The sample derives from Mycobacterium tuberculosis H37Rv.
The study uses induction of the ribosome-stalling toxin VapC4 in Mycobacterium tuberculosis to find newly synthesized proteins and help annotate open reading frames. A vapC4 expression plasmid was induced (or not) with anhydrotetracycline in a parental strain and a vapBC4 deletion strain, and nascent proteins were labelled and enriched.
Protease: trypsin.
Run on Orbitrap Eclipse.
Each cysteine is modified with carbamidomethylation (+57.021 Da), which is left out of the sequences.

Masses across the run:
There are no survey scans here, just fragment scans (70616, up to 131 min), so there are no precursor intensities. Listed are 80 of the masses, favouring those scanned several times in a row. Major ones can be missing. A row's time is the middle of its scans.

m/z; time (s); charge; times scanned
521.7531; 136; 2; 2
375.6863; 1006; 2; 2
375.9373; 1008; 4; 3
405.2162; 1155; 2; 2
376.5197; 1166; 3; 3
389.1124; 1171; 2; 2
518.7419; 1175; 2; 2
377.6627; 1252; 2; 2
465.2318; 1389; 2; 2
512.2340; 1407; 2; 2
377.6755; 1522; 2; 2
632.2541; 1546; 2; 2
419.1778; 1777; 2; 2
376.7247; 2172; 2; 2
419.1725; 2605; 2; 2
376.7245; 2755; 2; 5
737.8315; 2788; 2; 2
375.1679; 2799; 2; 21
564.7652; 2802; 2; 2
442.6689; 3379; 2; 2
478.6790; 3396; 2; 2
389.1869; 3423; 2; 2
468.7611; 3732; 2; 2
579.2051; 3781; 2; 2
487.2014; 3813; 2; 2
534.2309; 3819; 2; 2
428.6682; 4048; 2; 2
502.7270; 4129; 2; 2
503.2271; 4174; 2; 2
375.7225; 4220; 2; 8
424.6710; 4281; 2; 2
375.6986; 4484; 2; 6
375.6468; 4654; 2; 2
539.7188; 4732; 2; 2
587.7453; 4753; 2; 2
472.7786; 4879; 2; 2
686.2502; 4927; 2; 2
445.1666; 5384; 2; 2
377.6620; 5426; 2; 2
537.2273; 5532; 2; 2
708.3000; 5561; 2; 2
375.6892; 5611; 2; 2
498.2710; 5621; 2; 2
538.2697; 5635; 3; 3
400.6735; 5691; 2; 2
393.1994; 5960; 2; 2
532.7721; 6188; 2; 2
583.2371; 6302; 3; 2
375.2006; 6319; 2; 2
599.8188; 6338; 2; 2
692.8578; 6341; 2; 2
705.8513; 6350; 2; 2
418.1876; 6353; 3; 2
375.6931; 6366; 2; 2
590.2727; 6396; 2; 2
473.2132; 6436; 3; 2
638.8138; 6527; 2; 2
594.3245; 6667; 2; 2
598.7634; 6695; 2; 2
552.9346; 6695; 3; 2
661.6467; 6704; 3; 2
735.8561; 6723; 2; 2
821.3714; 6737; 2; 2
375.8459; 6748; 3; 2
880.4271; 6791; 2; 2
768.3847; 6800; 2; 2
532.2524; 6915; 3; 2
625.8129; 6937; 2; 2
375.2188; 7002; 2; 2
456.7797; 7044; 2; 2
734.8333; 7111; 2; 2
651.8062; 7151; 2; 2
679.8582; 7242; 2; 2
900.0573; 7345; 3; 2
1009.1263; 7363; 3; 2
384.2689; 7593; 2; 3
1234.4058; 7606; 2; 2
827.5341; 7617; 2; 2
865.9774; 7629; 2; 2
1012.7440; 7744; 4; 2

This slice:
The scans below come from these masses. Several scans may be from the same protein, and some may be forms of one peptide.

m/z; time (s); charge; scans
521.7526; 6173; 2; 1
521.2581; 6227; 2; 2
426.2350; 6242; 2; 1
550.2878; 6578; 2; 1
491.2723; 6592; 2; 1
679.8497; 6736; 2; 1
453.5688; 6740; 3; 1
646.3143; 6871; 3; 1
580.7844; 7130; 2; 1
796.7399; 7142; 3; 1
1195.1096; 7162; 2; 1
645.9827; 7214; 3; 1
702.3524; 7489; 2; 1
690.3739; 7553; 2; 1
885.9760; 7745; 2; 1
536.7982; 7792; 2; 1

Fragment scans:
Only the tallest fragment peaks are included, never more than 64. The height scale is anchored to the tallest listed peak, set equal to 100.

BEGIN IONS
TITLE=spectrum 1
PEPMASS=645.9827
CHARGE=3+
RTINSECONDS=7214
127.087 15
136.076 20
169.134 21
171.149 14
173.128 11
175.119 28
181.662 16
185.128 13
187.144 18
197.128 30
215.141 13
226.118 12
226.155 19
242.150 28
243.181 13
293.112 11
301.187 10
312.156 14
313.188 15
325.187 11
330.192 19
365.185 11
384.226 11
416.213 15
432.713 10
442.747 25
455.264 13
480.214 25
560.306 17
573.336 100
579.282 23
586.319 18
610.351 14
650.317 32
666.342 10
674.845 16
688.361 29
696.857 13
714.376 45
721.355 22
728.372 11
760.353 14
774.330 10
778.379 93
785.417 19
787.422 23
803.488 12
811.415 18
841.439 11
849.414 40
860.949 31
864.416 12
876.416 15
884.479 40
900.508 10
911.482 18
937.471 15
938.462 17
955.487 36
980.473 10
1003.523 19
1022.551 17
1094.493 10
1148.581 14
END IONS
Assignment: AGLAAADTGLNMAGAAVDM[Oxidation]AK at M+1 (confident)
Protein: Uncharacterized protein (Rv0756c, P71813)
Explained peaks: [(242.150, "b3"), (301.187, "y3-64"), (313.188, "b4"), (365.185, "y3"), (384.226, "b5"), (416.213, "y4-64"), (455.264, "b6"), (480.214, "y4"), (579.282, "y5"), (586.319, "y6-64"), (650.317, "y6"), (714.376, "y8-64"), (721.355, "y7"), (778.379, "y8"), (785.417, "y9-64"), (841.439, "b10"), (849.414, "y9"), (937.471, "b11-18"), (938.462, "b11-17"), (955.487, "b11"), (1094.493, "y11")]

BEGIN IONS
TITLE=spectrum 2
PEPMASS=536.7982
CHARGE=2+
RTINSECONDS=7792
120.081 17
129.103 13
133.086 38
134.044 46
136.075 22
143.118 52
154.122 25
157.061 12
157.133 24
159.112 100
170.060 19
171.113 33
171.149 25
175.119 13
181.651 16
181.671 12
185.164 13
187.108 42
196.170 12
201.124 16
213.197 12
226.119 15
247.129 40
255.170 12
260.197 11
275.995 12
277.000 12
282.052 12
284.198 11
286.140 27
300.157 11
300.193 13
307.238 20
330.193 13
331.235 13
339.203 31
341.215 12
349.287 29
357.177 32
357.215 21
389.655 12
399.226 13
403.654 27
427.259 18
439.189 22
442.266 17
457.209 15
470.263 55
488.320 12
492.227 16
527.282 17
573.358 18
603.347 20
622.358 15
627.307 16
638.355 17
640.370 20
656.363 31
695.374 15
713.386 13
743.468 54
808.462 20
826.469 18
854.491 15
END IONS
Assignment: SVLGLADLGLD (fairly confident)
Protein: Orotate phosphoribosyltransferase (pyrE, P9WHK9)
Explained peaks: [(134.044, "y1"), (159.112, "a2"), (187.108, "b2"), (247.129, "y2"), (284.198, "internal LGL"), (286.140, "y3-18"), (300.157, "internal LAD"), (300.193, "b3"), (339.203, "b4-18"), (357.177, "internal GLAD"), (357.215, "b4"), (399.226, "y4-18"), (638.355, "b7-18"), (656.363, "b7"), (808.462, "b9-18"), (826.469, "b9")]

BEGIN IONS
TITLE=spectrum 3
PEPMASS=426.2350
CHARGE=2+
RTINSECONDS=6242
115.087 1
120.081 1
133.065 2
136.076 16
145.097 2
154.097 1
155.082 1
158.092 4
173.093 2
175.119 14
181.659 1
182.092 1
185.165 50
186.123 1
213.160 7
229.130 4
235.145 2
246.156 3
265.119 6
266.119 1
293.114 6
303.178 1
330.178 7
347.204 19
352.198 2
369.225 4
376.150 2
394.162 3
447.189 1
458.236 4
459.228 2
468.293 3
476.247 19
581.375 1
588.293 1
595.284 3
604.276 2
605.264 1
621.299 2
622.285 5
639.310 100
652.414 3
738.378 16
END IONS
Assignment: LVYETAR (confident)
Protein: Glyoxalase/Bleomycin resistance protein/Dioxygenase superfamily protein (CAB90_01498, A0A2I7W6M8)
Explained peaks: [(136.076, "Imm-Y"), (145.097, "internal TA-28"), (155.082, "internal TA-18"), (158.092, "y1-17"), (173.093, "internal TA"), (175.119, "y1"), (185.165, "a2"), (213.160, "b2"), (229.130, "y2-17"), (246.156, "y2"), (265.119, "internal YE-28"), (293.114, "internal YE"), (330.178, "y3-17"), (347.204, "y3"), (376.150, "internal YET-18"), (394.162, "internal YET"), (458.236, "y4-18"), (476.247, "y4"), (621.299, "y5-18"), (622.285, "y5-17"), (639.310, "y5"), (738.378, "y6")]

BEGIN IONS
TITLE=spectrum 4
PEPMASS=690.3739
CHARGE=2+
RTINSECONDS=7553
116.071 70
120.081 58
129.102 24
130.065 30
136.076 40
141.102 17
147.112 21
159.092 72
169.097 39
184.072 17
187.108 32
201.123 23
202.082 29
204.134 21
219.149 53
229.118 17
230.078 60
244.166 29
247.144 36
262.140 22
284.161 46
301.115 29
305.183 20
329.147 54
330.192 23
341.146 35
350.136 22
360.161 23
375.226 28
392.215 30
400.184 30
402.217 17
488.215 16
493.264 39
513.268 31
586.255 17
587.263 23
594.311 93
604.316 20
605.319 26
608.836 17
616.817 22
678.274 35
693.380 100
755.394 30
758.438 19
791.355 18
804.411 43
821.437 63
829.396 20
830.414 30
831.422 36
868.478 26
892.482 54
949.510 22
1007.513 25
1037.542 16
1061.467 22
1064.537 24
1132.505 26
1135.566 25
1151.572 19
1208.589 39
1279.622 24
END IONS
Assignment: DAGGVLIELVEPAP (fairly confident)
Protein: Glyoxalase/Bleomycin resistance protein/Dioxygenase superfamily protein (CAB90_01498, A0A2I7W6M8)
Explained peaks: [(116.071, "y1"), (169.097, "y2-18"), (187.108, "y2"), (284.161, "y3"), (301.115, "b4"), (400.184, "b5"), (513.268, "b6"), (755.394, "b8"), (868.478, "b9")]
Probable co-eluting peptide: NDVADYLAGSGWQVTTSTGK [z=3] - y1 147.112, y2 204.134, b2 230.078, y3 305.183, b3 329.147, y4 392.215, y5 493.264, y6 594.311, b6 678.274, y7 693.380, b7 791.355, y8 821.437, y9 1007.513, y10 1064.537, y11 1151.572, y12 1208.589, y13 1279.622

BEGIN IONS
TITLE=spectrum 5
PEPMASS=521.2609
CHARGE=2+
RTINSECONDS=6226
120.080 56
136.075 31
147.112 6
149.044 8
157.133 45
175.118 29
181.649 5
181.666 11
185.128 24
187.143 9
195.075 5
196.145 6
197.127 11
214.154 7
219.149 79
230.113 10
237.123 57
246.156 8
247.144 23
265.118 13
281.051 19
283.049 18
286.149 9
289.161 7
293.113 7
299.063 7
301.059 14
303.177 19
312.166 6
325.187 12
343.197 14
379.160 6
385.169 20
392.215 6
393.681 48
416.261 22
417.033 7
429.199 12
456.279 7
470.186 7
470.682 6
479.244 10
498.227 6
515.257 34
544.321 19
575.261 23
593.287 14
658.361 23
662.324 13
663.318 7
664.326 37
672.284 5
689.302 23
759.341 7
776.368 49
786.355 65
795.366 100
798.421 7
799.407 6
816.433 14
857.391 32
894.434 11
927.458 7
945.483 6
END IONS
Assignment: AIAPNGPMDR (confident)
Protein: Uncharacterized protein (Rv0756c, P71813)
Explained peaks: [(157.133, "a2"), (175.118, "y1"), (185.128, "b2"), (385.169, "y7-17^2"), (393.681, "y7^2"), (429.199, "y8^2"), (575.261, "y5"), (689.302, "y6"), (786.355, "y7"), (857.391, "y8")]
Probable co-eluting peptide: FVMANSSASK [z=2] - y1 147.112, b2 247.144, y4 392.215, y5 479.244, y6 593.287, y7 664.326, y8 795.366, y9 894.434

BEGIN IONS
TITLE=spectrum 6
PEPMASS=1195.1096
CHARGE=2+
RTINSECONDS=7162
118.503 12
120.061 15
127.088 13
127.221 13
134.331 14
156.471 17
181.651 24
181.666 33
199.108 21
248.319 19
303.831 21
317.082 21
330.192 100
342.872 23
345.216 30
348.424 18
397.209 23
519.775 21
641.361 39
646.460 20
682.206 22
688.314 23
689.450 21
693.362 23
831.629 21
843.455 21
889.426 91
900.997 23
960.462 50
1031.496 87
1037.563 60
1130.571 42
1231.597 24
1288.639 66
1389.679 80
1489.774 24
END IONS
Assignment: VESVSEGVLVTGTVAAPTVGECAR at M+1 (fairly confident)
Protein: Uncharacterized protein Rv2926c (Rv2926c, P9WL17)
Explained peaks: [(199.108, "internal PT"), (397.209, "b4-18"), (688.314, "b7"), (889.426, "y8"), (960.462, "y9"), (1031.496, "y10"), (1130.571, "y11"), (1231.597, "y12"), (1288.639, "y13"), (1389.679, "y14")]

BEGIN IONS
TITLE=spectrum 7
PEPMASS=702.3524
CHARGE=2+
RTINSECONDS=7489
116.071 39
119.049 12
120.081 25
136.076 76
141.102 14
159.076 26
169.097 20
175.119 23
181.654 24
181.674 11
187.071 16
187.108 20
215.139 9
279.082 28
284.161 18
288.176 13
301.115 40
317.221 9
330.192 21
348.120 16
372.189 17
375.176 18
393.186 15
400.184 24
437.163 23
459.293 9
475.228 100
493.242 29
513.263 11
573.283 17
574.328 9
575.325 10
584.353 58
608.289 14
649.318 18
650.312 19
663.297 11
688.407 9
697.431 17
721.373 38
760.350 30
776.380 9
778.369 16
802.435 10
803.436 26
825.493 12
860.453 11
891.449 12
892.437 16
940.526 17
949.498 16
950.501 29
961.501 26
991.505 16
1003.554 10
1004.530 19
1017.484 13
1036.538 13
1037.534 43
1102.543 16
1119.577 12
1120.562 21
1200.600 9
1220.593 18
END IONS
Relative to scan 4, the neutral mass is about 23.96 Da heavier. The peaks in common include that scan's b4, b5, b6, y1, y2 and y3.
Assignment: DAGGVLIELVEPAP plus an aluminium ion in place of three protons (+23.958 Da), site not determined (fairly confident)
Protein: Glyoxalase/Bleomycin resistance protein/Dioxygenase superfamily protein (CAB90_01498, A0A2I7W6M8)
Explained peaks: [(116.071, "y1"), (159.076, "a2"), (169.097, "y2-18"), (187.071, "b2"), (187.108, "y2"), (284.161, "y3"), (301.115, "b4"), (372.189, "a5"), (400.184, "b5"), (437.163, "y4"), (513.263, "b6"), (649.318, "y6"), (760.350, "y7-18"), (778.369, "y7"), (891.449, "y8"), (1004.530, "y9"), (1102.543, "b11-18"), (1120.562, "b11")]

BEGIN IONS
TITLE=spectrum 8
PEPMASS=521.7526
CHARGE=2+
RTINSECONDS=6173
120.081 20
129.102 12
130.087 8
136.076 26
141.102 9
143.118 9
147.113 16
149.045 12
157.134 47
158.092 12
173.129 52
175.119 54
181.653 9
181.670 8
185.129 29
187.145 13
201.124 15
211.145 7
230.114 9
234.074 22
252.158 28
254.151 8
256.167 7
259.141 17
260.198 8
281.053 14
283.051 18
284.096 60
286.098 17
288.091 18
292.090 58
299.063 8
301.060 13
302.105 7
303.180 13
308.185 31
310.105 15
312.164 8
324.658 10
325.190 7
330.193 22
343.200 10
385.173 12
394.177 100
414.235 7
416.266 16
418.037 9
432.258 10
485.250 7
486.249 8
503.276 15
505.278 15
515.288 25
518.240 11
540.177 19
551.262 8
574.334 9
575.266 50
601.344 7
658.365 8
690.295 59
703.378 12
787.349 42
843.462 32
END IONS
Against scan 5, the neutral mass is about 0.98 Da heavier. The peaks in common include that scan's b2, y1 and y5. Moved by the same mass, divided by the ion's charge: scan 5's y6 to 690.295, y7 to 787.349, y7^2 to 394.177.
Assignment: AIAPN[Deamidated]GPMDR (confident)
Protein: Uncharacterized protein (Rv0756c, P71813)
Explained peaks: [(157.134, "a2"), (158.092, "y1-17"), (175.119, "y1"), (185.129, "b2"), (256.167, "b3"), (385.173, "y7-18^2"), (394.177, "y7^2"), (518.240, "y4"), (575.266, "y5"), (690.295, "y6"), (787.349, "y7")]

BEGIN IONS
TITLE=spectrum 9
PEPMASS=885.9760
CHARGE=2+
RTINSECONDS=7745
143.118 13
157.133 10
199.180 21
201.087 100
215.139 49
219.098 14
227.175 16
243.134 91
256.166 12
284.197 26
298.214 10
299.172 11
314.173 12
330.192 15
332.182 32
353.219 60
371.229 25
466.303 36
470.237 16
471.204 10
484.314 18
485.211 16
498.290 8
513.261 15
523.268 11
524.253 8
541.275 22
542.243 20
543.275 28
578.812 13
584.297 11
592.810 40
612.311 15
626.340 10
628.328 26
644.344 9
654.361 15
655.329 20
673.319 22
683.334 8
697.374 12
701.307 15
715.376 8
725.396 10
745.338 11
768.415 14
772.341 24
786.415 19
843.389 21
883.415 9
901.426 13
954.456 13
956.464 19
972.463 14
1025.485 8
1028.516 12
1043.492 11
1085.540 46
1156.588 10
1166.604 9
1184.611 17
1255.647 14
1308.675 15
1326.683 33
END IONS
Assignment: GLISICAAGGQGVAAILEA (confident)
Protein: Probable acetyl-CoA acyltransferase FadA2 (3-ketoacyl-CoA thiolase) (Beta-ketothiolase) (fadA2, O86361)
Explained peaks: [(143.118, "a2"), (199.180, "internal LI-28"), (201.087, "y2-18"), (215.139, "internal LE-28"), (219.098, "y2"), (227.175, "internal LI"), (243.134, "internal LE"), (256.166, "internal AAI"), (284.197, "b3"), (298.214, "internal AIL"), (299.172, "internal GVAA"), (314.173, "y3-18"), (332.182, "y3"), (353.219, "b4-18"), (371.229, "b4"), (466.303, "b5-18"), (484.314, "b5"), (498.290, "y5-18"), (644.344, "b6"), (697.374, "b7-18"), (715.376, "b7"), (768.415, "b8-18"), (786.415, "b8"), (1028.516, "b11"), (1085.540, "b12"), (1166.604, "b13-18"), (1184.611, "b13"), (1255.647, "b14"), (1308.675, "b15-18"), (1326.683, "b15")]

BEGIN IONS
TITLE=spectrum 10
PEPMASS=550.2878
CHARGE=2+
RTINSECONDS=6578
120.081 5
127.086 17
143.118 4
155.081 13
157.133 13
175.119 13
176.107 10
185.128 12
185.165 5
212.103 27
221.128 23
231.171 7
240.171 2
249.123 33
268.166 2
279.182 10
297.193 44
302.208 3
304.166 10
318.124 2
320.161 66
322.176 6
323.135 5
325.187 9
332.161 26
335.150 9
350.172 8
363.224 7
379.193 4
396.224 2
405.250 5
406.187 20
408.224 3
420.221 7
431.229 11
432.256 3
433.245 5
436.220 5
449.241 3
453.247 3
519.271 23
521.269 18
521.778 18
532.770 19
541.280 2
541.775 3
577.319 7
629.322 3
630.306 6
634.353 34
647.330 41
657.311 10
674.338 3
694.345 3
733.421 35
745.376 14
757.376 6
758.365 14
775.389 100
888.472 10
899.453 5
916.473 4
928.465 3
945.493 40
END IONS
Assignment: GPGIQQLACR (confident)
Protein: Glyoxalase/Bleomycin resistance protein/Dioxygenase superfamily protein (CAB90_01498, A0A2I7W6M8)
Explained peaks: [(127.086, "a2"), (155.081, "b2"), (157.133, "internal LA-28"), (175.119, "y1"), (185.128, "internal LA"), (212.103, "b3"), (268.166, "internal PGI"), (297.193, "a4"), (318.124, "y2-17"), (325.187, "b4"), (335.150, "y2"), (396.224, "internal PGIQ"), (406.187, "y3"), (436.220, "b5-17"), (453.247, "b5"), (519.271, "y4"), (521.778, "y9^2"), (541.280, "p-18^2"), (541.775, "p-17^2"), (630.306, "y5-17"), (647.330, "y5"), (758.365, "y6-17"), (775.389, "y6"), (888.472, "y7"), (928.465, "y8-17"), (945.493, "y8")]

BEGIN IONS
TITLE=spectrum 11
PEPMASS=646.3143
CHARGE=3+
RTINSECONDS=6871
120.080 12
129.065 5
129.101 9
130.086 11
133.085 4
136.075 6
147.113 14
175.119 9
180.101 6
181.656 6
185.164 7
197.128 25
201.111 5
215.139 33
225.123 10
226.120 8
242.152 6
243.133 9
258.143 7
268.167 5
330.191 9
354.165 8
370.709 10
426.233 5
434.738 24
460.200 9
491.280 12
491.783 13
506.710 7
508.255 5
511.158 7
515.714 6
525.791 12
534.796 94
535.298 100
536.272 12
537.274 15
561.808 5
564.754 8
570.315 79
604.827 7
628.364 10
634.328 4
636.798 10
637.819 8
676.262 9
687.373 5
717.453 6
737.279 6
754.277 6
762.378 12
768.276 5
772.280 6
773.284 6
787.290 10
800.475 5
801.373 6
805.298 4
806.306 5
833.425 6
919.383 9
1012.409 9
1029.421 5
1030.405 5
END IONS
Assignment: AGLAAADTGLNM[Oxidation]AGAAVDMAK at M+2 (tentative); AGLAAADTGLN[Deamidated]M[Oxidation]AGAAVDMAK at M+1 (doubtful)
A deamidated peptide is hard to tell from a heavier isotope of the unmodified one.
Protein: Uncharacterized protein (Rv0756c, P71813), if the peptide is right
Explained peaks (first sequence): [(129.065, "b2"), (129.101, "y1-18"), (130.086, "y1-17"), (147.113, "y1"), (242.152, "b3"), (634.328, "y6"), (762.378, "y8"), (833.425, "y9")]

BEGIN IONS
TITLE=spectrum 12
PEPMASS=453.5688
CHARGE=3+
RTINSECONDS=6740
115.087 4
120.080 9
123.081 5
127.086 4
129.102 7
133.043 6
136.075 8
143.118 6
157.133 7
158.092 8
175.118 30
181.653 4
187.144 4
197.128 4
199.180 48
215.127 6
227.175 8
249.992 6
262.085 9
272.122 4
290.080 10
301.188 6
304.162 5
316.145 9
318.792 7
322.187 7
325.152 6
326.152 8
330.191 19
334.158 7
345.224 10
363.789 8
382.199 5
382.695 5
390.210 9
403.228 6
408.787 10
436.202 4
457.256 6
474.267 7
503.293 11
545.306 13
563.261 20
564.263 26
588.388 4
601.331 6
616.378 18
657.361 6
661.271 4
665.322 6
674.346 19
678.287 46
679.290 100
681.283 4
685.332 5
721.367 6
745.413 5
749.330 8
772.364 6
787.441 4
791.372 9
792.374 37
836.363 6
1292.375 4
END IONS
Assignment: ATGAAEAIEAEGLR (fairly confident)
Protein: Orotate phosphoribosyltransferase (pyrE, P9WHK9)
Explained peaks: [(158.092, "y1-17"), (175.118, "y1"), (345.224, "y3"), (474.267, "y4"), (545.306, "y5"), (674.346, "y6")]
Probable co-eluting peptide: LLDCVER [z=2] - b2 227.175, y2 304.162, y3 403.228, y4 563.261, y5 678.287, y6 791.372

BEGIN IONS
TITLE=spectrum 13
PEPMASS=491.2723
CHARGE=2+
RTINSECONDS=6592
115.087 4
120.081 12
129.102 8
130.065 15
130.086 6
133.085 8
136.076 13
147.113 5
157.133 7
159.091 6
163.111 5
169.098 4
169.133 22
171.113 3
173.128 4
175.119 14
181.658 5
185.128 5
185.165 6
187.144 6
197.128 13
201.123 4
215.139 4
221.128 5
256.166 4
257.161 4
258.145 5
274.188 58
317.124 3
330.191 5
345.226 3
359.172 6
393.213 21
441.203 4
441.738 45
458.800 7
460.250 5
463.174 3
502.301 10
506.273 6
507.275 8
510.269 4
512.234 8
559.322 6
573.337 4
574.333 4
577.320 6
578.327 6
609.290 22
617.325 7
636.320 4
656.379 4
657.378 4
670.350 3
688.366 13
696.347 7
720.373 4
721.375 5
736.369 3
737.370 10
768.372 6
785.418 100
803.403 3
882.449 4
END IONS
Assignment: VPPADLDVR (confident)
Protein: Probable hydratase (hsaE, I6XHH5)
Explained peaks: [(169.098, "internal PA"), (169.133, "a2"), (175.119, "y1"), (197.128, "b2"), (257.161, "y2-17"), (274.188, "y2"), (393.213, "y7^2"), (441.738, "y8^2"), (502.301, "y4"), (512.234, "internal PADLD"), (609.290, "internal PPADLD"), (617.325, "y5"), (670.350, "y6-18"), (688.366, "y6"), (785.418, "y7")]

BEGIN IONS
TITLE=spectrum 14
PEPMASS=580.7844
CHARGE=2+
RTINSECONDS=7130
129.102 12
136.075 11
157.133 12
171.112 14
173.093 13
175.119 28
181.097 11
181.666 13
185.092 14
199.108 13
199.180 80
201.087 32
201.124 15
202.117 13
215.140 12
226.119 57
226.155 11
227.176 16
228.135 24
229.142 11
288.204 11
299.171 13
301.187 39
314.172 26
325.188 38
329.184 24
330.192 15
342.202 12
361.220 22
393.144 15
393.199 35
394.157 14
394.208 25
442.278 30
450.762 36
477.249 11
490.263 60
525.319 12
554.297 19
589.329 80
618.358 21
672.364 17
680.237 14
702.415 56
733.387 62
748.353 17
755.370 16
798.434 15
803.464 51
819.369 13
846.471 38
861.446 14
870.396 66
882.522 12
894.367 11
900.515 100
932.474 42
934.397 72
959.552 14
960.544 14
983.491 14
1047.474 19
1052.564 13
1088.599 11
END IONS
Assignment: LLDDDM[Oxidation]PLGR (confident)
Protein: Uncharacterized protein (Rv0756c, P71813)
Explained peaks: [(175.119, "y1"), (199.180, "a2"), (227.176, "b2"), (342.202, "b3"), (442.278, "y4"), (755.370, "y7-64"), (819.369, "y7"), (870.396, "y8-64"), (934.397, "y8"), (1047.474, "y9")]

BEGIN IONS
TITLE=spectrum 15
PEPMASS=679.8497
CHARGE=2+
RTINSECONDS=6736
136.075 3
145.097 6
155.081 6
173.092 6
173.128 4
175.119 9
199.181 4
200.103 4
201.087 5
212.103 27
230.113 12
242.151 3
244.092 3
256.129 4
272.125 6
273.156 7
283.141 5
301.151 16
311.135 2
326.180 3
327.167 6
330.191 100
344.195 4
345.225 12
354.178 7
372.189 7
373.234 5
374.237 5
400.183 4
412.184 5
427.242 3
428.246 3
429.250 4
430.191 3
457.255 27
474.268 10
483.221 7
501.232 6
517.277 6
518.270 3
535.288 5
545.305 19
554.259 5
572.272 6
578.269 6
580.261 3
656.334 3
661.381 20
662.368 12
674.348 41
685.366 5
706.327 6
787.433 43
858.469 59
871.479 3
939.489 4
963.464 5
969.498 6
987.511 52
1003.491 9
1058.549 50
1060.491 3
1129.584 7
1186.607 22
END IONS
The same neutral mass as scan 12, in a different charge state and at about the same time. Shared peaks include scan 12's y1, y3, y4, y5 and y6.
Assignment: ATGAAEAIEAEGLR (confident)
Protein: Orotate phosphoribosyltransferase (pyrE, P9WHK9)
Explained peaks: [(145.097, "a2"), (155.081, "b2-18"), (173.092, "b2"), (175.119, "y1"), (200.103, "internal GAA"), (201.087, "internal AE"), (212.103, "b3-18"), (230.113, "b3"), (272.125, "internal AAE"), (273.156, "a4"), (283.141, "b4-18"), (301.151, "b4"), (344.195, "a5"), (345.225, "y3"), (354.178, "b5-18"), (372.189, "b5"), (474.268, "y4"), (483.221, "b6-18"), (501.232, "b6"), (545.305, "y5"), (554.259, "b7-18"), (572.272, "b7"), (656.334, "y6-18"), (674.348, "y6"), (787.433, "y7"), (858.469, "y8"), (969.498, "y9-18"), (987.511, "y9"), (1058.549, "y10"), (1129.584, "y11"), (1186.607, "y12")]

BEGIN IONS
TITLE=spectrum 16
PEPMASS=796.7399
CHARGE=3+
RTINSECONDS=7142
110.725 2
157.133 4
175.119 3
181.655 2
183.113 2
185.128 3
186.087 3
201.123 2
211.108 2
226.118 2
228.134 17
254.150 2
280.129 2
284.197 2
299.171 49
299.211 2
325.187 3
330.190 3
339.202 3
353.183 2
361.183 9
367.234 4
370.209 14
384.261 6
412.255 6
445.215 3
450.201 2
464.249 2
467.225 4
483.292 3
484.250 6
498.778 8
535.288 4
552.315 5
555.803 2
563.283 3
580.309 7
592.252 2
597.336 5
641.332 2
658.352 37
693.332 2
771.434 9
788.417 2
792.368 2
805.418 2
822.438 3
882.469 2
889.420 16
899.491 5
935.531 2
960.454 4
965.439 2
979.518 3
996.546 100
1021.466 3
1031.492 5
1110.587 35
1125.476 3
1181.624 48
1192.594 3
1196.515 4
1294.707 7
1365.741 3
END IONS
Assignment: VESVSEGVLVTGTVAAPTVGECAR (fairly confident)
Protein: Uncharacterized protein Rv2926c (Rv2926c, P9WL17)
Explained peaks: [(175.119, "y1"), (201.123, "a2"), (211.108, "b2-18"), (445.215, "y8^2"), (592.252, "y5"), (792.368, "y7"), (882.469, "b9-18"), (889.420, "y8"), (960.454, "y9"), (1031.492, "y10")]

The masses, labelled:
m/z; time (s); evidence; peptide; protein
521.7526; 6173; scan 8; AIAPN[Deamidated]GPMDR; Uncharacterized protein (P71813)
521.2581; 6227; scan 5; AIAPNGPMDR; Uncharacterized protein (P71813)
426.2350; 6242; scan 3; LVYETAR; Glyoxalase/Bleomycin resistance protein/Dioxygenase superfamily protein (A0A2I7W6M8)
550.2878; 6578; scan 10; GPGIQQLACR; Glyoxalase/Bleomycin resistance protein/Dioxygenase superfamily protein (A0A2I7W6M8)
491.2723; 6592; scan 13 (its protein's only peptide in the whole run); VPPADLDVR; hsaE (rests on one peptide)
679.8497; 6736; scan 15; ATGAAEAIEAEGLR; pyrE
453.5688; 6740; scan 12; ATGAAEAIEAEGLR; pyrE
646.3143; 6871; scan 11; AGLAAADTGLNM[Oxidation]AGAAVDMAK at M+2 (only a guess); Uncharacterized protein (P71813), if the peptide is right
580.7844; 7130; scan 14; LLDDDM[Oxidation]PLGR; Uncharacterized protein (P71813)
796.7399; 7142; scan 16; VESVSEGVLVTGTVAAPTVGECAR; Rv2926c
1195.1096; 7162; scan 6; VESVSEGVLVTGTVAAPTVGECAR at M+1; Rv2926c
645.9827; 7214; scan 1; AGLAAADTGLNMAGAAVDM[Oxidation]AK at M+1; Uncharacterized protein (P71813)
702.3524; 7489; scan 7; DAGGVLIELVEPAP, carrying an aluminium ion in place of three protons (+23.958 Da) at an undetermined site; Glyoxalase/Bleomycin resistance protein/Dioxygenase superfamily protein (A0A2I7W6M8)
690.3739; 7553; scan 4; DAGGVLIELVEPAP; Glyoxalase/Bleomycin resistance protein/Dioxygenase superfamily protein (A0A2I7W6M8)
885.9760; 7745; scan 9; GLISICAAGGQGVAAILEA; fadA2
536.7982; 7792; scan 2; SVLGLADLGLD; pyrE

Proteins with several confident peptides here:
- Scans 1, 5, 8 and 14: 3 peptides of Uncharacterized protein (Rv0756c, P71813). These scans cover residues 17-37 and 71-90 of its 241 residues. Scan 11 may belong here too.
- Scans 2, 12 and 15: 2 peptides of Orotate phosphoribosyltransferase (pyrE, P9WHK9). These scans cover residues 153-166 and 169-179 of its 179 residues.
- Scans 3, 4, 7 and 10: 3 peptides of Glyoxalase/Bleomycin resistance protein/Dioxygenase superfamily protein (CAB90_01498, A0A2I7W6M8). These scans cover residues 90-99, 117-123 and 138-151 of its 219 residues.